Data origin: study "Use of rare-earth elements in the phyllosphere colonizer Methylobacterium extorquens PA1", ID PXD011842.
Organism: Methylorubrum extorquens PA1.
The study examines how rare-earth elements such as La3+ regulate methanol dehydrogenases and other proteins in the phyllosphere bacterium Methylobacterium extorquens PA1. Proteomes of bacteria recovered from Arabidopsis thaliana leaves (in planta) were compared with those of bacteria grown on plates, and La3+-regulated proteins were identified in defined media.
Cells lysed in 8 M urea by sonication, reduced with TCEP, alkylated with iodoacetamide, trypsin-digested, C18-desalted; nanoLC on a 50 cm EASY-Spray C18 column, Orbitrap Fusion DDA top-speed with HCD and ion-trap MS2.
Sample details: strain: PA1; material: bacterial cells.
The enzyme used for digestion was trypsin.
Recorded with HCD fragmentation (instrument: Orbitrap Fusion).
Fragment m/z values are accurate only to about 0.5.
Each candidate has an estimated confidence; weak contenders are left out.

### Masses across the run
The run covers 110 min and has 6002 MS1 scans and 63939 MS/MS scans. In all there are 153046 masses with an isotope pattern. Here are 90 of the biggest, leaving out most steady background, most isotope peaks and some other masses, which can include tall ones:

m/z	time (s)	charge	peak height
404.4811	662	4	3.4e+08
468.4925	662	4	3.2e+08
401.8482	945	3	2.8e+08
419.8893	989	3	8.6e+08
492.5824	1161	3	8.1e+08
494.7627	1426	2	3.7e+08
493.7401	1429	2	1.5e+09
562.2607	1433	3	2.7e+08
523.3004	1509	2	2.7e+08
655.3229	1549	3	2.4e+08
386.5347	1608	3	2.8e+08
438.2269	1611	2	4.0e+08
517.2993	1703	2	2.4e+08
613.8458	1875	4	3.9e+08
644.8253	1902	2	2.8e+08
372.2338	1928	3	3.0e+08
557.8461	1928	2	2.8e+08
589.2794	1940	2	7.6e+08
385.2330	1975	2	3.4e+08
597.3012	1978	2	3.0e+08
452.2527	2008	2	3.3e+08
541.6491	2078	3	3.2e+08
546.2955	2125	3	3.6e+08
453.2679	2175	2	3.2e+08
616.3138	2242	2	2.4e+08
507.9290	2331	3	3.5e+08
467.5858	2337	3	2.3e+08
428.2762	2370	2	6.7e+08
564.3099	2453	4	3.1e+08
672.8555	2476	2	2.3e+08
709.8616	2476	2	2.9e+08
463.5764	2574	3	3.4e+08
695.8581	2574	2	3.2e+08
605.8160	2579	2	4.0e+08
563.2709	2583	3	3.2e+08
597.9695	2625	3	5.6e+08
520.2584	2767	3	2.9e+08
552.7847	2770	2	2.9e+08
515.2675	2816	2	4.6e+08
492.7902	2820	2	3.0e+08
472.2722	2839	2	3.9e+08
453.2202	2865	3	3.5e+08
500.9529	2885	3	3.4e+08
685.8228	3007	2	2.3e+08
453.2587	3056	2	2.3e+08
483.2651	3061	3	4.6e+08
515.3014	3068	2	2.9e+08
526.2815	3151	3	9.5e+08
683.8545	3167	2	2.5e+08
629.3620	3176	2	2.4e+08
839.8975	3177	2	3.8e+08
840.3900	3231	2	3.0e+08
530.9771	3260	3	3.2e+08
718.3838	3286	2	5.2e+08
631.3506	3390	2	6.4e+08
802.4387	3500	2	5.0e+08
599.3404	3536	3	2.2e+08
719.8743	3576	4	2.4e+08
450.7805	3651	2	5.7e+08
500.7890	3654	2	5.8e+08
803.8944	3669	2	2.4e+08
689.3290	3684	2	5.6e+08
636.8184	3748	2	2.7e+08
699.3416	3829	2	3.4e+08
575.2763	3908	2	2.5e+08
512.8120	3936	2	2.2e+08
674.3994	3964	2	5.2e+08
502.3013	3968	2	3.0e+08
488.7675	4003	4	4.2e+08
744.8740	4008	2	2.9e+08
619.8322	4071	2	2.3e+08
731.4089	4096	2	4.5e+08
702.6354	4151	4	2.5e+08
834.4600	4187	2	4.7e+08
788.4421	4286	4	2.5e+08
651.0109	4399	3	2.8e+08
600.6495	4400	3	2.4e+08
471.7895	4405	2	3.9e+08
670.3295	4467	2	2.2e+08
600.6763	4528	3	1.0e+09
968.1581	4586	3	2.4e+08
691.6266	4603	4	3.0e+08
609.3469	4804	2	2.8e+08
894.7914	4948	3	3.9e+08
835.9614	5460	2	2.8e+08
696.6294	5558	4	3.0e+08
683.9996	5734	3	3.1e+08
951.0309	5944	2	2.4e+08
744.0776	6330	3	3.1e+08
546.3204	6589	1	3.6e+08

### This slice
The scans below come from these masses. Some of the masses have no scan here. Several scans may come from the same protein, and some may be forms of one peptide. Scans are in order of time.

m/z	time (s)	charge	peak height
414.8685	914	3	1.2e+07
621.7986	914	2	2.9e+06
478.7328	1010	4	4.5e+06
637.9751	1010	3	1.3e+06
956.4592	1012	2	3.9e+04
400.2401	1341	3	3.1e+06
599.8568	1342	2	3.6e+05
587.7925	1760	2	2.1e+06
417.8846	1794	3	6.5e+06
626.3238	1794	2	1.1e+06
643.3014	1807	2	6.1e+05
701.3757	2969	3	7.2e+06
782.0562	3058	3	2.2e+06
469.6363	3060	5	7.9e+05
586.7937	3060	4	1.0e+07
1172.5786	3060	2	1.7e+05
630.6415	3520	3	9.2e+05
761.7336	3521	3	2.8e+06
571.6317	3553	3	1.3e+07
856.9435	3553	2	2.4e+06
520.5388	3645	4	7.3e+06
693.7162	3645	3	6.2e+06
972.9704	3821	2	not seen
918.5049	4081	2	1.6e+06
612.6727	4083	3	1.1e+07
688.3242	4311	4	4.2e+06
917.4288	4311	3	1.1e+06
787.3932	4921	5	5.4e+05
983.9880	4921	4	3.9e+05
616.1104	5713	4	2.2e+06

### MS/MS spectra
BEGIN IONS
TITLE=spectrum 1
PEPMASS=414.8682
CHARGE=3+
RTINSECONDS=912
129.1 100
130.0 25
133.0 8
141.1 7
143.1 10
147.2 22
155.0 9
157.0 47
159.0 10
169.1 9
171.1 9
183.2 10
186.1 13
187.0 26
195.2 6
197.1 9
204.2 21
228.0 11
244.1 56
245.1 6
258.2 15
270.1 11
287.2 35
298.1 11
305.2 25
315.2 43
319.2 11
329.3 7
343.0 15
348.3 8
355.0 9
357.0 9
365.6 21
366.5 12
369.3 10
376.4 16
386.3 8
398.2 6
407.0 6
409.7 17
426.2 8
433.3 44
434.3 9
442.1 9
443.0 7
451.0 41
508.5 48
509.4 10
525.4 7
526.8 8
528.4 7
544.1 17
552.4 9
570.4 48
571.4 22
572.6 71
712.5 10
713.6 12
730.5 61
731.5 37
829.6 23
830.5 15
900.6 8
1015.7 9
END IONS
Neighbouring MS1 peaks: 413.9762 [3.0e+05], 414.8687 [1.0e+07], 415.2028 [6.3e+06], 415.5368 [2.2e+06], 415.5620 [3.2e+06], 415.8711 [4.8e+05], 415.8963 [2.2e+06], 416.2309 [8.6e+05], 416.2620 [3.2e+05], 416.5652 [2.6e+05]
Candidate peptides:
1. VGADAVC(cam)HGATGK 0.99
Source protein: Argininosuccinate synthase (argG, A0A1S1P3R3, Methylorubrum extorquens)
Peak annotations: 129.1 = a2 or y1-H2O; 147.2 = y1; 157.0 = b2; 186.1 = y2-H2O; 204.2 = y2; 244.1 = y7 3+; 305.2 = y3; 365.6 = y7 2+; 376.4 = y4; 386.3 = a5; 433.3 = y5; 451.0 = y9 2+; 508.5 = y10 2+; 544.1 = y11 2+; 570.4 = y6; 571.4 = y6 M+1; 572.6 = y12 2+; 730.5 = y7; 731.5 = y7 M+1; 829.6 = y8; 830.5 = y8 M+1; 900.6 = y9; 1015.7 = y10

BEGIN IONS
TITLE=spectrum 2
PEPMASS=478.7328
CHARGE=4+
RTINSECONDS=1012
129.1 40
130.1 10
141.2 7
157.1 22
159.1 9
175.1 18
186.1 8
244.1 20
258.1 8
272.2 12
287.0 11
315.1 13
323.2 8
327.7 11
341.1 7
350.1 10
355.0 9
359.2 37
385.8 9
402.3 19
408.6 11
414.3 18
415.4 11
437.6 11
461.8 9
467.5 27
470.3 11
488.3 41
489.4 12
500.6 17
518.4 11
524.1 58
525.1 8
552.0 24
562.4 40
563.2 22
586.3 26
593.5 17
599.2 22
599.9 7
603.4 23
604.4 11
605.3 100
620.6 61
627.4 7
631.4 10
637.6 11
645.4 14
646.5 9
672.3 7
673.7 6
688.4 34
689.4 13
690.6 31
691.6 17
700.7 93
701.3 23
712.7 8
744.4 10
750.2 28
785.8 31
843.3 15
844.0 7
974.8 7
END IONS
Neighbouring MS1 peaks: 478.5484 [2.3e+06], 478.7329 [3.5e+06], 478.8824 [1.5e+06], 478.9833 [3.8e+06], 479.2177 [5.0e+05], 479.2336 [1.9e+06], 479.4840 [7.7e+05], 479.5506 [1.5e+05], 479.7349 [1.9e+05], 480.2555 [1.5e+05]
Relative to scan 1, the neutral mass is about 669.32 Da heavier. Moved by the same mass, divided by the ion's charge: scan 1's y3 to 974.8 (y9 here), y7 2+ to 700.7 (y13 2+ here), y9 2+ to 785.8 (y15 2+ here), y10 2+ to 843.3 (y16 2+ here).
Candidate peptides:
1. VGADAVC(cam)HGATGKGNDQVR 0.99
Source protein: Argininosuccinate synthase (argG, A0A1S1P3R3, Methylorubrum extorquens)
Peak annotations: 129.1 = a2; 157.1 = b2 or y1-H2O; 175.1 = y1; 402.3 = y3; 414.3 = b5; 500.6 = y14 3+; 524.1 = y15 3+; 552.0 = y11 2+; 562.4 = y16 3+; 586.3 = y17 3+; 605.3 = y18 3+; 620.6 = y12 2+; 631.4 = y5; 645.4 = a7; 688.4 = y6; 689.4 = y6 M+1; 700.7 = y13 2+; 750.2 = y14 2+; 785.8 = y15 2+; 843.3 = y16 2+; 974.8 = y9

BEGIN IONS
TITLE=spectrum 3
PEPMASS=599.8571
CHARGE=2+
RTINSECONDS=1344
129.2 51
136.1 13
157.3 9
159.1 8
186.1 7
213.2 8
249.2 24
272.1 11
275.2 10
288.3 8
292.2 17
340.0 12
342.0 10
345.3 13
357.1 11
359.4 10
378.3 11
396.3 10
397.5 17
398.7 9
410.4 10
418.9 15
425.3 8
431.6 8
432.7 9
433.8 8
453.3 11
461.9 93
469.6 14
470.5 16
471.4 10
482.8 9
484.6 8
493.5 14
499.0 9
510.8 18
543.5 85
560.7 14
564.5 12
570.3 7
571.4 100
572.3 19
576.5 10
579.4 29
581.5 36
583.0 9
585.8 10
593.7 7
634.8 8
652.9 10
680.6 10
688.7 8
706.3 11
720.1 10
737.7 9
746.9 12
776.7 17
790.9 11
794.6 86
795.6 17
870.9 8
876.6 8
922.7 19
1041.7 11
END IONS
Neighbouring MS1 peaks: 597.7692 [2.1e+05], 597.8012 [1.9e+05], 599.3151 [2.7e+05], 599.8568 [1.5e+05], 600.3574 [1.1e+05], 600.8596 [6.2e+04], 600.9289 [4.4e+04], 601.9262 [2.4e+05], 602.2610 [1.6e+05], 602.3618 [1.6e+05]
Candidate peptides:
1. LYKGGVHVIGR 0.99
Source protein: Argininosuccinate synthase (argG, A0A1S1P3R3, Methylorubrum extorquens)
Peak annotations: 136.1 = immonium Y; 157.3 = y1-H2O; 249.2 = a2; 345.3 = y3; 461.9 = y9 2+; 543.5 = y10 2+; 581.5 = y5; 680.6 = y6; 737.7 = y7; 794.6 = y8; 795.6 = y8 M+1; 922.7 = y9

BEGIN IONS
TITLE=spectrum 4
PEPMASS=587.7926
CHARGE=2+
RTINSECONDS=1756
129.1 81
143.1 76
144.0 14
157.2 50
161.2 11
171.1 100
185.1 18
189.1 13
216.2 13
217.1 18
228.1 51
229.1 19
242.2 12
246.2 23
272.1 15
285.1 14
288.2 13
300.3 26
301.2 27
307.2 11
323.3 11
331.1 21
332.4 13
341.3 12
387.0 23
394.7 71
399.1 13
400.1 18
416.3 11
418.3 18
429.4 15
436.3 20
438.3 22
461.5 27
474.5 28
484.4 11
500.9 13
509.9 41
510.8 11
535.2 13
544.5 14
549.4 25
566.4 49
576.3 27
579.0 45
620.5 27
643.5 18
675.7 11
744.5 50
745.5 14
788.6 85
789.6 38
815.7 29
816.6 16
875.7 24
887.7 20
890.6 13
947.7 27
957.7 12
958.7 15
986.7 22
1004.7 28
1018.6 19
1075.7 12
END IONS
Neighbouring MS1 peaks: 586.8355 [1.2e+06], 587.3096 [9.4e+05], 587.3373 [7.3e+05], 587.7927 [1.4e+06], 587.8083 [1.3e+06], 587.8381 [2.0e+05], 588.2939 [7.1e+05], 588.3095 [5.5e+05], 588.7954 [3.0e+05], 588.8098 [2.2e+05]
Candidate peptides:
1. VAESPAAIEC(cam)K 0.99
Source protein: Uncharacterized protein (TK0001_3557, A0A1P8QUE8, Methylorubrum extorquens)
Peak annotations: 129.1 = y1-H2O; 143.1 = a2; 171.1 = b2; 300.3 = b3; 307.2 = y2; 394.7 = y7 2+; 418.3 = y3-H2O; 436.3 = y3; 484.4 = b5; 549.4 = y4; 579.0 = precursor-H2O 2+; 620.5 = y5; 788.6 = y7; 789.6 = y7 M+1; 875.7 = y8; 1004.7 = y9; 1075.7 = y10

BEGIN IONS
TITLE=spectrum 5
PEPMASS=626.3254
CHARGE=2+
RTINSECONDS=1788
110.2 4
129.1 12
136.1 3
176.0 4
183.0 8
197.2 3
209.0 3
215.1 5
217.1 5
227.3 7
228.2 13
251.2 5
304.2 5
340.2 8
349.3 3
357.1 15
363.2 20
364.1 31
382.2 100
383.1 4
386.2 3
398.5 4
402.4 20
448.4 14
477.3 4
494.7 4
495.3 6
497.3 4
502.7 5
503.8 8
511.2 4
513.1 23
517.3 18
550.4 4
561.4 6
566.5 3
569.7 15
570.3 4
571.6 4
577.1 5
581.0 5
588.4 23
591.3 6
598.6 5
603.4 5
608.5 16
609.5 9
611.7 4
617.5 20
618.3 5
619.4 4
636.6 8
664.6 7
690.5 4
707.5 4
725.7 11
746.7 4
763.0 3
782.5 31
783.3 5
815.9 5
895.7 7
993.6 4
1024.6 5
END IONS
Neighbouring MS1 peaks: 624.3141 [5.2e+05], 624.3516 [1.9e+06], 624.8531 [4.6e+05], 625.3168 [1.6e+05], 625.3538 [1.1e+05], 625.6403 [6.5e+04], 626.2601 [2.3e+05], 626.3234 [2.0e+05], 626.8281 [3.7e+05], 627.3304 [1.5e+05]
Candidate peptides:
1. LNELGHAN(deam)GIGR 0.95
Source protein: Argininosuccinate synthase (argG, A0A1S1P3R3, Methylorubrum extorquens)
Peak annotations: 110.2 = immonium H; 228.2 = b2; 340.2 = b3-NH3; 357.1 = b3; 363.2 = y7 2+; 402.4 = y4; 448.4 = y9 2+; 513.1 = y10 2+; 517.3 = y5; 588.4 = y6; 617.5 = precursor-H2O 2+; 664.6 = b6; 725.7 = y7; 782.5 = y8; 783.3 = y8 M+1; 895.7 = y9; 1024.6 = y10

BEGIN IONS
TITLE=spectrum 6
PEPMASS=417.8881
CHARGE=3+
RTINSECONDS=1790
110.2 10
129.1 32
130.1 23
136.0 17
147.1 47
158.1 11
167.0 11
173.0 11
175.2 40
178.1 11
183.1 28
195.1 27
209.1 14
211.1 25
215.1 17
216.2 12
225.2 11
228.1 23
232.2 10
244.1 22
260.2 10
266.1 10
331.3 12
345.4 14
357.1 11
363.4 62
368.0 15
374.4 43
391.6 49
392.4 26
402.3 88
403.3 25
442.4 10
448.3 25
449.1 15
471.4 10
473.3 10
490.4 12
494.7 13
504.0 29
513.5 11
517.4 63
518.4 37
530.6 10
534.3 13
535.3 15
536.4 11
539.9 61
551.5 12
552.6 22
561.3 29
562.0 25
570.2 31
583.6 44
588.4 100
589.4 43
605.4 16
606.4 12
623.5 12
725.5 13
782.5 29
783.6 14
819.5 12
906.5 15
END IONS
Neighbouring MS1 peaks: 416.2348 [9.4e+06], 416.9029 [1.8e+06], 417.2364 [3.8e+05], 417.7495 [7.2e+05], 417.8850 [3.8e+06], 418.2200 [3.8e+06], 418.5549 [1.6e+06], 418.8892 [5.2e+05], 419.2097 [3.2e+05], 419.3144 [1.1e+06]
The same neutral mass as scan 5, in a different charge state and at about the same time. Shared peaks include scan 5's b3, y4, y5, y6, y7, y7 2+, y8 and y9 2+.
Candidate peptides:
1. LNELGHAN(deam)GIGR 0.98
Source protein: Argininosuccinate synthase (argG, A0A1S1P3R3, Methylorubrum extorquens)
Peak annotations: 110.2 = immonium H; 175.2 = y1; 228.1 = b2; 232.2 = y2; 357.1 = b3; 363.4 = y7 2+; 391.6 = y8 2+; 402.3 = y4; 403.3 = y4 M+1; 448.3 = y9 2+; 517.4 = y5; 570.2 = y11 2+; 588.4 = y6; 589.4 = y6 M+1; 725.5 = y7; 782.5 = y8; 783.6 = y8 M+1

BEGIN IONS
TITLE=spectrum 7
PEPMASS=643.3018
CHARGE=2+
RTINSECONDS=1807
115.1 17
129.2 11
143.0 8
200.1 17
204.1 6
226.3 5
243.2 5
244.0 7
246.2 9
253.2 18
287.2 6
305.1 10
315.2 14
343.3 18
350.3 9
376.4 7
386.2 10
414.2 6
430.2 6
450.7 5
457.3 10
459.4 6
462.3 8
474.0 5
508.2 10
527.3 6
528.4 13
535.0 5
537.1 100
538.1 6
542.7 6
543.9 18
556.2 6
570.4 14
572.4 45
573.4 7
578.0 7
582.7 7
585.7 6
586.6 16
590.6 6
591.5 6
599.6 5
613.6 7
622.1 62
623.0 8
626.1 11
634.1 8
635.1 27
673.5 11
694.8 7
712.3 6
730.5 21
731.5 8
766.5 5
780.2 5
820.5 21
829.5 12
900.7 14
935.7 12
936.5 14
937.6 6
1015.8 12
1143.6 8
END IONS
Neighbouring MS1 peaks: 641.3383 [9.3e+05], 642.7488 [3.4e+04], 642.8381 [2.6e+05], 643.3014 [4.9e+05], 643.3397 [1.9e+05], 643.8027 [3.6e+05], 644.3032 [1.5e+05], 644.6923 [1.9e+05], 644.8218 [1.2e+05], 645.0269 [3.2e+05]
Compared with scan 1, this peptide measures about 43.01 Da heavier. Recurring here: that scan's y4, y6, y7, y8, y9, y10, y11 2+ and y12 2+. Moved by the same mass: scan 1's b2 to 200.1.
Candidate peptides:
1. (carb)-VGADAVC(cam)HGATGK 0.85
Source protein: Argininosuccinate synthase (argG, A0A1S1P3R3, Methylorubrum extorquens)
Peak annotations: 115.1 = a1; 129.2 = y1-H2O; 143.0 = b1; 200.1 = b2; 204.1 = y2; 243.2 = a3; 253.2 = b3-H2O; 287.2 = y3-H2O; 305.1 = y3; 376.4 = y4; 386.2 = b4; 457.3 = b5; 528.4 = a6; 543.9 = y11 2+; 570.4 = y6; 572.4 = y12 2+; 730.5 = y7; 731.5 = y7 M+1; 829.5 = y8; 900.7 = y9; 1015.8 = y10; 1143.6 = y12

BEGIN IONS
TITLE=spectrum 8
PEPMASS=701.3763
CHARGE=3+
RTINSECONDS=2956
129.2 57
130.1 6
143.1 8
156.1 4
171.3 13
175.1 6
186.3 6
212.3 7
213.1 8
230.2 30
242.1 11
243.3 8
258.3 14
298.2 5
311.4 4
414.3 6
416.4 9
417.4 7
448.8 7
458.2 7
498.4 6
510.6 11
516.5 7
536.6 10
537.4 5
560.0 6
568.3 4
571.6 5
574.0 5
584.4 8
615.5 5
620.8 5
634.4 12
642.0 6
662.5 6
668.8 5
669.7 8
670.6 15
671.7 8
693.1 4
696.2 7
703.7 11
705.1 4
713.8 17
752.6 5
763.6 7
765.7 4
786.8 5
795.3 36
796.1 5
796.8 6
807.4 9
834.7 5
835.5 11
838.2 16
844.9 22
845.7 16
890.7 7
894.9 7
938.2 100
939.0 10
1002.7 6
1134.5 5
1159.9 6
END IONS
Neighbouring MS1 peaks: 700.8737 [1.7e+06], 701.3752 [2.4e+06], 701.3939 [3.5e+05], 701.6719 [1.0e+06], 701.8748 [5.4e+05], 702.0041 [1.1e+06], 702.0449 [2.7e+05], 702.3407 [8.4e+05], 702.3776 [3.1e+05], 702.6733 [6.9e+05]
Candidate peptides: unknown

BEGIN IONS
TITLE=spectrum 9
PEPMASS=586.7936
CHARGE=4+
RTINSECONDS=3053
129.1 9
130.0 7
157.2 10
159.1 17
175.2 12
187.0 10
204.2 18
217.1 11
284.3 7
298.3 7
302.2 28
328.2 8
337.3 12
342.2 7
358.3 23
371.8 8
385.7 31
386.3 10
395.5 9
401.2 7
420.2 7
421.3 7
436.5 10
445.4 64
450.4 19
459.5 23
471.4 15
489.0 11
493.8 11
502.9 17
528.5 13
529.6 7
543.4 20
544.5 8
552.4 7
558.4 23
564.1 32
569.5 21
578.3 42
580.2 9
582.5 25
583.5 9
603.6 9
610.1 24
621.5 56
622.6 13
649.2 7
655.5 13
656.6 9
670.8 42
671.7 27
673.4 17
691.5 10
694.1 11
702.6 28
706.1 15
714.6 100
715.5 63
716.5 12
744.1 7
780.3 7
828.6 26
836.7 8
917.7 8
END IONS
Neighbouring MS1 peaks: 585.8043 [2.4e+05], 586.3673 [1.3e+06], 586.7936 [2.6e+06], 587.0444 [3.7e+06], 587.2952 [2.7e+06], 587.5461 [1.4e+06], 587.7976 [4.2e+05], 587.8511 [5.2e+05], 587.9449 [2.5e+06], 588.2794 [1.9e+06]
Candidate peptides:
1. DKRGESPFSVDANLLHASSEGK 0.99
Source protein: Argininosuccinate synthase (argG, A0A1S1P3R3, Methylorubrum extorquens)
Peak annotations: 204.2 = y2; 337.3 = b6 2+; 358.3 = y7 2+; 385.7 = b7 2+; 420.2 = y4; 459.5 = b8 2+; 471.4 = y9 2+; 502.9 = b9 2+; 528.5 = y10 2+; 558.4 = a5 or y16 3+; 564.1 = y11 2+; 578.3 = y6; 582.5 = precursor-H2O 4+; 610.1 = b11 2+; 621.5 = y12 2+; 649.2 = y19 3+; 670.8 = y13 2+; 673.4 = b6; 702.6 = b13 2+; 714.6 = y14 2+; 828.6 = y8; 836.7 = y16 2+

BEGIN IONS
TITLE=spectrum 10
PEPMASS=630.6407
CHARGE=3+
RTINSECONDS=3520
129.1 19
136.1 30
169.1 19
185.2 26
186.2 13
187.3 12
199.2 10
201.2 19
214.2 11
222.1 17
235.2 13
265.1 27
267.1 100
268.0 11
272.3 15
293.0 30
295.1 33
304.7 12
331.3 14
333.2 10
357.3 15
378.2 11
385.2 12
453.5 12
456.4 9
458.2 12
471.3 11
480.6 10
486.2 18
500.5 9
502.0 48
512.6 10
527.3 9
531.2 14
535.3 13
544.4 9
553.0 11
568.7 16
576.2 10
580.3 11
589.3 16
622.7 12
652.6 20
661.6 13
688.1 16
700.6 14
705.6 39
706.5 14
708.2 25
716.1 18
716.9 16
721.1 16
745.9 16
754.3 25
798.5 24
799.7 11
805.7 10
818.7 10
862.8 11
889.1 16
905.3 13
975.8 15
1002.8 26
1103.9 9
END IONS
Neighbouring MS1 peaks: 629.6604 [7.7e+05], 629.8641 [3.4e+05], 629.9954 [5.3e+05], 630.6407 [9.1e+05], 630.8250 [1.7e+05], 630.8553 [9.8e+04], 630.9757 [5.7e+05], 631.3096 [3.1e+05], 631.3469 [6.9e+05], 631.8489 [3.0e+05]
Candidate peptides:
1. MYYEAETPSLPHNPLK 0.99
Source protein: Uncharacterized protein (TK0001_3557, A0A1P8QUE8, Methylorubrum extorquens)
Peak annotations: 136.1 = immonium Y; 267.1 = a2; 295.1 = b2; 357.3 = y3; 453.5 = y8 2+ or y4-H2O; 458.2 = b3; 471.3 = y4; 502.0 = y9 2+; 652.6 = y12 2+; 705.6 = y6; 706.5 = y6 M+1; 798.5 = y14 2+; 818.7 = y7; 1002.8 = y9; 1103.9 = y10

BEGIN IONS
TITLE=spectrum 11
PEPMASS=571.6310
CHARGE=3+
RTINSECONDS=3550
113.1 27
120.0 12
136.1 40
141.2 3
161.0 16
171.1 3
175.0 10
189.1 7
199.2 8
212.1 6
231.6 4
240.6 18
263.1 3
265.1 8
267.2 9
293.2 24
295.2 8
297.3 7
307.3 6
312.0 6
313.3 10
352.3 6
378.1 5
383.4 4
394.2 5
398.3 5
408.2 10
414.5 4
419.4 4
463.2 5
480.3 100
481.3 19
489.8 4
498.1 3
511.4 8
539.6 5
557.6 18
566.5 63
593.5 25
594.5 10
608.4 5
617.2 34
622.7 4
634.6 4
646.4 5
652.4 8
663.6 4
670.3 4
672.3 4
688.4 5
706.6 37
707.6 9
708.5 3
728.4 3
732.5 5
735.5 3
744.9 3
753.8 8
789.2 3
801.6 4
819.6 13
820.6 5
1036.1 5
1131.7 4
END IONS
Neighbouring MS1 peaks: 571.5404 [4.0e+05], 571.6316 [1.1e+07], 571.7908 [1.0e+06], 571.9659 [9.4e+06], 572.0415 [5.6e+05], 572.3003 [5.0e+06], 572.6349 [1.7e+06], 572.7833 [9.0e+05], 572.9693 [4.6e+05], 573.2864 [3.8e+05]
Candidate peptides:
1. GMYETPGGTILLPAHR 0.99
Source protein: Argininosuccinate synthase (argG, A0A1S1P3R3, Methylorubrum extorquens)
Peak annotations: 136.1 = immonium Y; 171.1 = b2-H2O; 189.1 = b2; 240.6 = y4 2+; 295.2 = y2-NH3; 297.3 = y5 2+; 352.3 = b3; 383.4 = y3; 463.2 = b4-H2O; 480.3 = y4; 557.6 = y11-H2O 2+; 566.5 = y11 2+; 593.5 = y5; 594.5 = y5 M+1; 617.2 = y12 2+; 706.6 = y6; 707.6 = y6 M+1; 801.6 = y7-H2O; 819.6 = y7; 820.6 = y7 M+1; 1131.7 = y11

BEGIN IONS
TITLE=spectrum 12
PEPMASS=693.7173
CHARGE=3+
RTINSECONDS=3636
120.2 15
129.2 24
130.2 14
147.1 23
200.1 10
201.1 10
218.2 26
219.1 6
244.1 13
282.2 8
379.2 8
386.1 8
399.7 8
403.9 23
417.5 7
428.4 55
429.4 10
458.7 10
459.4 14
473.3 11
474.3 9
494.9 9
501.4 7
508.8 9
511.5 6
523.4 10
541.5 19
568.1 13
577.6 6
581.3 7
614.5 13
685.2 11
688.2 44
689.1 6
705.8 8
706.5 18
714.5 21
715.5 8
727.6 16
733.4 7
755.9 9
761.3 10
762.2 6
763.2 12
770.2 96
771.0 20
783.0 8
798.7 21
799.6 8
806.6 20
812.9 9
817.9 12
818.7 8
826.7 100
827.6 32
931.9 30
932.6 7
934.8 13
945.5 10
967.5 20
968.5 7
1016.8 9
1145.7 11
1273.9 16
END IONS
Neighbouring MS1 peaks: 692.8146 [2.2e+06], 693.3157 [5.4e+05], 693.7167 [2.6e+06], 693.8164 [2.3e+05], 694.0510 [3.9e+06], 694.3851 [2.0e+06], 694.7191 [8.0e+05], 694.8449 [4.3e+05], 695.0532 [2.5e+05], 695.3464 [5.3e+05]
Candidate peptides:
1. SREQLIAFAEQHQIPIAK 0.99
Source protein: Argininosuccinate synthase (argG, A0A1S1P3R3, Methylorubrum extorquens)
Peak annotations: 120.2 = immonium F; 129.2 = y1-H2O; 147.1 = y1; 218.2 = y2; 244.1 = b2; 379.2 = y10 3+; 403.9 = y7 2+; 428.4 = y4; 429.4 = y4 M+1; 473.3 = b8 2+ or a4; 501.4 = b4; 508.8 = b9 2+; 541.5 = y5; 568.1 = y10 2+; 614.5 = b5; 688.2 = precursor-H2O 3+; 727.6 = b6; 733.4 = y13 2+; 770.2 = b13 2+; 798.7 = b7; 799.6 = b7 M+1; 806.6 = y7; 826.7 = b14 2+; 931.9 = b16 2+; 934.8 = y8; 945.5 = b8; 967.5 = b17 2+; 1016.8 = b9; 1145.7 = b10; 1273.9 = b11

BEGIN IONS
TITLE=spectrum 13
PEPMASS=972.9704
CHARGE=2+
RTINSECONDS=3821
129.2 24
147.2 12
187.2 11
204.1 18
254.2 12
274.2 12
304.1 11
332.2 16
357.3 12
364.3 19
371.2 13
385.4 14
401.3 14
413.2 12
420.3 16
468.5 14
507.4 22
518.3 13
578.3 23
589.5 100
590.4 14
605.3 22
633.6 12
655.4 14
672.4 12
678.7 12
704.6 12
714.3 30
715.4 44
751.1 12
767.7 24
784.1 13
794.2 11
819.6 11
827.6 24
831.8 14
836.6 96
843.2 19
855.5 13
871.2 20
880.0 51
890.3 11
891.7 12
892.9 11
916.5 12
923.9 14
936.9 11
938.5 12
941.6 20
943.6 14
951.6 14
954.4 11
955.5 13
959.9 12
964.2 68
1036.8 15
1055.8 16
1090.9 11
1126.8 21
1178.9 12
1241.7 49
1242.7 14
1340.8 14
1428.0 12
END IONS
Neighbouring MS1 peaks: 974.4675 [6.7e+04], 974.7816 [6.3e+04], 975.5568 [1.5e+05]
Against scan 9, the neutral mass is about 399.22 Da lighter. Shared peaks include scan 9's y2, y4, y6, y14 2+ and y16 2+. Shifted by that mass: scan 9's b6 to 274.2 (b3 here).
Candidate peptides:
1. GESPFSVDANLLHASSEGK 0.99
Source protein: Argininosuccinate synthase (argG, A0A1S1P3R3, Methylorubrum extorquens)
Peak annotations: 129.2 = y1-H2O; 147.2 = y1; 187.2 = b2; 204.1 = y2; 274.2 = b3; 371.2 = b4; 420.3 = y4; 507.4 = y5; 518.3 = b5; 578.3 = y6; 605.3 = b6; 714.3 = y14 2+; 715.4 = y7; 819.6 = b8; 836.6 = y16 2+; 880.0 = y17 2+; 941.6 = y9; 964.2 = precursor-H2O 2+; 1126.8 = y11; 1241.7 = y12; 1242.7 = y12 M+1; 1340.8 = y13

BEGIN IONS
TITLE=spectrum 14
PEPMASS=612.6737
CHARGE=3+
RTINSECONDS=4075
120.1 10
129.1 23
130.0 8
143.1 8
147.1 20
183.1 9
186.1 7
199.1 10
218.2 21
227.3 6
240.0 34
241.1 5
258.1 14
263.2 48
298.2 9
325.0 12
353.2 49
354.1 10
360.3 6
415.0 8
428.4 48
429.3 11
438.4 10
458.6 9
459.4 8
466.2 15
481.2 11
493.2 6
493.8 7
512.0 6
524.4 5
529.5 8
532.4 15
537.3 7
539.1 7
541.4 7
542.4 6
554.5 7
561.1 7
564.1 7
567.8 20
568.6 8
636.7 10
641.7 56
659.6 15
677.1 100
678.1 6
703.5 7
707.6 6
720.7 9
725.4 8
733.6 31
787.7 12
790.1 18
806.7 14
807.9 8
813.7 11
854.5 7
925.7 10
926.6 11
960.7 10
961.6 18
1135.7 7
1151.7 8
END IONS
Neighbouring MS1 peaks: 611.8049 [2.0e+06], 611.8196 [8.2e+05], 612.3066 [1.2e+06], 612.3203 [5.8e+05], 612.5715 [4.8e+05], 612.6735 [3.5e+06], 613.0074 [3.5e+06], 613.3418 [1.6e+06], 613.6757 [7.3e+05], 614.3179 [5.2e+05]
Relative to scan 12, this peptide measures about 243.13 Da lighter. Recurring here: that scan's y1, y2, y4, y5, y10 2+ and y13 2+. Shifted by that mass: scan 12's b4 to 258.1 (b2 here).
Candidate peptides:
1. EQLIAFAEQHQIPIAK 0.99
Source protein: Argininosuccinate synthase (argG, A0A1S1P3R3, Methylorubrum extorquens)
Peak annotations: 120.1 = immonium F; 129.1 = y1-H2O; 147.1 = y1; 186.1 = b3 2+; 218.2 = y2; 240.0 = b2-H2O; 258.1 = b2; 353.2 = b3-H2O; 354.1 = b3-H2O M+1; 428.4 = y4; 429.3 = y4 M+1; 466.2 = b4-H2O; 524.4 = y5-NH3; 532.4 = y9 2+; 537.3 = b5-H2O; 541.4 = y5; 567.8 = y10 2+; 641.7 = y11 2+; 677.1 = y12 2+; 733.6 = y13 2+; 790.1 = y14 2+

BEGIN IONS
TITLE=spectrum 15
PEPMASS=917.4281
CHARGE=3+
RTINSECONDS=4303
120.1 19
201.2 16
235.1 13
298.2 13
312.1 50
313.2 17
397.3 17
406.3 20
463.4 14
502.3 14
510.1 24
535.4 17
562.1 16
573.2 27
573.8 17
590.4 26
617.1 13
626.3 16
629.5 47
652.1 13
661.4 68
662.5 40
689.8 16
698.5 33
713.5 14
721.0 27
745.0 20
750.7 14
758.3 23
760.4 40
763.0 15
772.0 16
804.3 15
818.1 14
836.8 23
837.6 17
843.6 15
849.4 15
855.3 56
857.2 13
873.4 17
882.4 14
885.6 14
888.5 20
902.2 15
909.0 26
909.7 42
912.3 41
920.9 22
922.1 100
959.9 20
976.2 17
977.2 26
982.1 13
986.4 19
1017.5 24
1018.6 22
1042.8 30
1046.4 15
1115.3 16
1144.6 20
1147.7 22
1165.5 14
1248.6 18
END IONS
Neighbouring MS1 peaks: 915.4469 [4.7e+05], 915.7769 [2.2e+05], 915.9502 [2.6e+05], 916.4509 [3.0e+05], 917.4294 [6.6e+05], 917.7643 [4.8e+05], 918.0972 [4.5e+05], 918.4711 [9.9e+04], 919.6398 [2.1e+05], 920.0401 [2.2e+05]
Candidate peptides:
1. TSPHSLYDQDLVTFEEGAVAYDHR 0.90
Source protein: Argininosuccinate synthase (argG, A0A1S1P3R3, Methylorubrum extorquens)
Peak annotations: 120.1 = immonium F; 312.1 = y2; 510.1 = b5; 573.2 = b10 2+ or y4-NH3; 573.8 = y10 2+; 590.4 = y4; 629.5 = b11 2+; 661.4 = y5; 760.4 = y6; 804.3 = y14 2+; 873.4 = a8; 888.5 = y8; 1017.5 = y9; 1144.6 = b10

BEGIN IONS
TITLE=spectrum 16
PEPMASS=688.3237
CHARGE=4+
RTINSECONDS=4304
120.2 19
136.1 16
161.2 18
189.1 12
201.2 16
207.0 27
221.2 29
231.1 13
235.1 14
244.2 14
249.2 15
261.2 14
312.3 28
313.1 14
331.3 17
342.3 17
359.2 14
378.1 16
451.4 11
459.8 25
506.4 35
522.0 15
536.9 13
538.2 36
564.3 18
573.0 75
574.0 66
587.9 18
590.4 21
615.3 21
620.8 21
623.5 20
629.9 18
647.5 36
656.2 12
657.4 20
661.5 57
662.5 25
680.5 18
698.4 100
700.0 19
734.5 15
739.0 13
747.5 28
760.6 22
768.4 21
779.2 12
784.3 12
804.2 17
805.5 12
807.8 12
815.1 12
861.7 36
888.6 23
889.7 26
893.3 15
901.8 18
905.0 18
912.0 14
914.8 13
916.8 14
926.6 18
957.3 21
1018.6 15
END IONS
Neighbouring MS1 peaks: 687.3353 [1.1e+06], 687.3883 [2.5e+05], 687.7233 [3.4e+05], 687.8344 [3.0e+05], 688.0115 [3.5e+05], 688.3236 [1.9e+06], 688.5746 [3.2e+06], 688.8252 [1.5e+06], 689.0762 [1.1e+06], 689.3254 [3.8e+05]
Same neutral mass as scan 15, at another charge and at about the same time. Shared peaks include that scan's y2, y4, y5, y6, y8 and y14 2+.
Candidate peptides:
1. TSPHSLYDQDLVTFEEGAVAYDHR 0.99
Source protein: Argininosuccinate synthase (argG, A0A1S1P3R3, Methylorubrum extorquens)
Peak annotations: 120.2 = immonium F; 136.1 = immonium Y; 161.2 = a2; 312.3 = y2; 331.3 = y5 2+; 451.4 = b8 2+; 573.0 = b10 2+; 590.4 = y4; 623.5 = b6; 647.5 = y11 2+; 661.5 = y5; 662.5 = y5 M+1; 747.5 = y13 2+; 760.6 = y6; 804.2 = y14 2+; 861.7 = y15 2+; 888.6 = y8

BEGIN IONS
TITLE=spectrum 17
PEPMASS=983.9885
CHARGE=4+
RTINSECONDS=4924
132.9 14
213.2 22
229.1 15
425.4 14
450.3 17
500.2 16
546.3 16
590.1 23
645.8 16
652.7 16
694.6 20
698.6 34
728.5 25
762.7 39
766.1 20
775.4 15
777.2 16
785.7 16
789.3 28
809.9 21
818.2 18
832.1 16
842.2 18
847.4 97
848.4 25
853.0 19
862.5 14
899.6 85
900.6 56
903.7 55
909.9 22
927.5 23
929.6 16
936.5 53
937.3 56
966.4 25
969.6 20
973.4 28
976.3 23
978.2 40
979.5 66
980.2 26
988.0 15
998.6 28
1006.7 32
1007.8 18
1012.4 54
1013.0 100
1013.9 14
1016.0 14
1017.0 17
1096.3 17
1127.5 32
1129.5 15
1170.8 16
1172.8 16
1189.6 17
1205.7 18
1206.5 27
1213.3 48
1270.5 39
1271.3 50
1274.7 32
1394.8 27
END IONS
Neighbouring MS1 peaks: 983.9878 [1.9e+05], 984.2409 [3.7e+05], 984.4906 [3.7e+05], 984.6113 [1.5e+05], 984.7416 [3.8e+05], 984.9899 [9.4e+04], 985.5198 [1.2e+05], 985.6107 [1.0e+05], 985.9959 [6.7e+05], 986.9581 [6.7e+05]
Candidate peptides:
1. RGESPFSVDANLLHASSEGKVLEDPAVEVPDYVYSR 0.90
Source protein: Argininosuccinate synthase (argG, A0A1S1P3R3, Methylorubrum extorquens)
Peak annotations: 213.2 = y3 2+; 425.4 = y3; 450.3 = y7 2+; 500.2 = y8 2+; 652.7 = b19 3+; 728.5 = b21 3+; 762.7 = b14 2+; 766.1 = b22 3+; 847.4 = b24 3+; 899.6 = y7; 900.6 = y7 M+1; 936.5 = b27 3+; 978.2 = b19 2+; 998.6 = y8; 1012.4 = b29 3+; 1127.5 = y9; 1205.7 = y22 2+; 1270.5 = b24 2+; 1394.8 = y12

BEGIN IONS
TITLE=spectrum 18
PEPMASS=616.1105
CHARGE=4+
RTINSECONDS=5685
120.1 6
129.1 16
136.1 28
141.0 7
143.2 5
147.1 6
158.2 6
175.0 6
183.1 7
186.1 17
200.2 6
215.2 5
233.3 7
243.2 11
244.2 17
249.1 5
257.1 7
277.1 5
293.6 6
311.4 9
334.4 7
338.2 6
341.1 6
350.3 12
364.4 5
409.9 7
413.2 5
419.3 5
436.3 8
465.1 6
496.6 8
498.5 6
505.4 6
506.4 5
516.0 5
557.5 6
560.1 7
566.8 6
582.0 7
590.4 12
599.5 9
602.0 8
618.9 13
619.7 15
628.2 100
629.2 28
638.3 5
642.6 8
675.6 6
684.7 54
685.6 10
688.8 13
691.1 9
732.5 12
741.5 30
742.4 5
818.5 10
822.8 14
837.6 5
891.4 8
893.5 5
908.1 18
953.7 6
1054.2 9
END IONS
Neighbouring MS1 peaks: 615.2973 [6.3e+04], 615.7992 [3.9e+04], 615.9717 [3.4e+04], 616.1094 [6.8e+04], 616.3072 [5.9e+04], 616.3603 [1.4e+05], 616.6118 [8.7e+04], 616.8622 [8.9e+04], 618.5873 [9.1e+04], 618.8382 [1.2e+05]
Candidate peptides:
1. ANAVYEGIYLLGTSIARPLIAKK 0.90
Source protein: Argininosuccinate synthase (argG, A0A1S1P3R3, Methylorubrum extorquens)
Peak annotations: 129.1 = y1-H2O or b3 2+; 136.1 = immonium Y; 147.1 = y1; 158.2 = a2; 186.1 = b2; 257.1 = b3; 338.2 = b4-H2O; 505.4 = y9 2+; 590.4 = y11-H2O 2+; 599.5 = y11 2+; 618.9 = y12-H2O 2+; 628.2 = y12 2+; 684.7 = y13 2+; 818.5 = b8; 822.8 = y15 2+; 908.1 = y17 2+

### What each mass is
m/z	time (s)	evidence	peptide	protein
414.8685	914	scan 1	VGADAVC(cam)HGATGK	argG
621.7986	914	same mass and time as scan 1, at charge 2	VGADAVC(cam)HGATGK	argG
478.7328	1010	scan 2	VGADAVC(cam)HGATGKGNDQVR	argG
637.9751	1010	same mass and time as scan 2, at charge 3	VGADAVC(cam)HGATGKGNDQVR	argG
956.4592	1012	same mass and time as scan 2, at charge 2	VGADAVC(cam)HGATGKGNDQVR	argG
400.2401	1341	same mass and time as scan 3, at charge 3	LYKGGVHVIGR	argG
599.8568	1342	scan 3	LYKGGVHVIGR	argG
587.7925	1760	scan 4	VAESPAAIEC(cam)K	Uncharacterized protein (A0A1P8QUE8)
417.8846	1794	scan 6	LNELGHAN(deam)GIGR	argG
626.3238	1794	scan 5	LNELGHAN(deam)GIGR	argG
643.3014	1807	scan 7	(carb)-VGADAVC(cam)HGATGK	argG
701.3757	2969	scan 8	unassigned	-
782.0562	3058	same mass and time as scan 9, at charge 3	DKRGESPFSVDANLLHASSEGK	argG
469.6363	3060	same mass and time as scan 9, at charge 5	DKRGESPFSVDANLLHASSEGK	argG
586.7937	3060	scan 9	DKRGESPFSVDANLLHASSEGK	argG
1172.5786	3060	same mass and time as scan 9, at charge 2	DKRGESPFSVDANLLHASSEGK	argG
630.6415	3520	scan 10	MYYEAETPSLPHNPLK	Uncharacterized protein (A0A1P8QUE8)
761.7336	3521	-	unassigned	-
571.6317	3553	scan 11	GMYETPGGTILLPAHR	argG
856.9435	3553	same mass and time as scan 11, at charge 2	GMYETPGGTILLPAHR	argG
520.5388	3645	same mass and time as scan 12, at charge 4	SREQLIAFAEQHQIPIAK	argG
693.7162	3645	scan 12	SREQLIAFAEQHQIPIAK	argG
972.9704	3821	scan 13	GESPFSVDANLLHASSEGK	argG
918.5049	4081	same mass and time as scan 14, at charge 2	EQLIAFAEQHQIPIAK	argG
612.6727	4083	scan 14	EQLIAFAEQHQIPIAK	argG
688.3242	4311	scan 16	TSPHSLYDQDLVTFEEGAVAYDHR	argG
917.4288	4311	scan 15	TSPHSLYDQDLVTFEEGAVAYDHR	argG
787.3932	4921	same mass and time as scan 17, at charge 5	RGESPFSVDANLLHASSEGKVLEDPAVEVPDYVYSR	argG
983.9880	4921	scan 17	RGESPFSVDANLLHASSEGKVLEDPAVEVPDYVYSR	argG
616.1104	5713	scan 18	ANAVYEGIYLLGTSIARPLIAKK	argG

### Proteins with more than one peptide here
- Scans 1, 2, 3, 5, 6, 7, 9, 11, 12, 13, 14, 15, 16, 17 and 18: 12 peptides of Argininosuccinate synthase (argG, A0A1S1P3R3, Methylorubrum extorquens). These scans cover residues 88-110, 118-136, 161-216, 256-267, 282-297 and 355-389 of its 413 residues.
- Scans 4 and 10: 2 peptides of Uncharacterized protein (TK0001_3557, A0A1P8QUE8, Methylorubrum extorquens). These scans cover residues 1-16 and 119-129 of its 201 residues.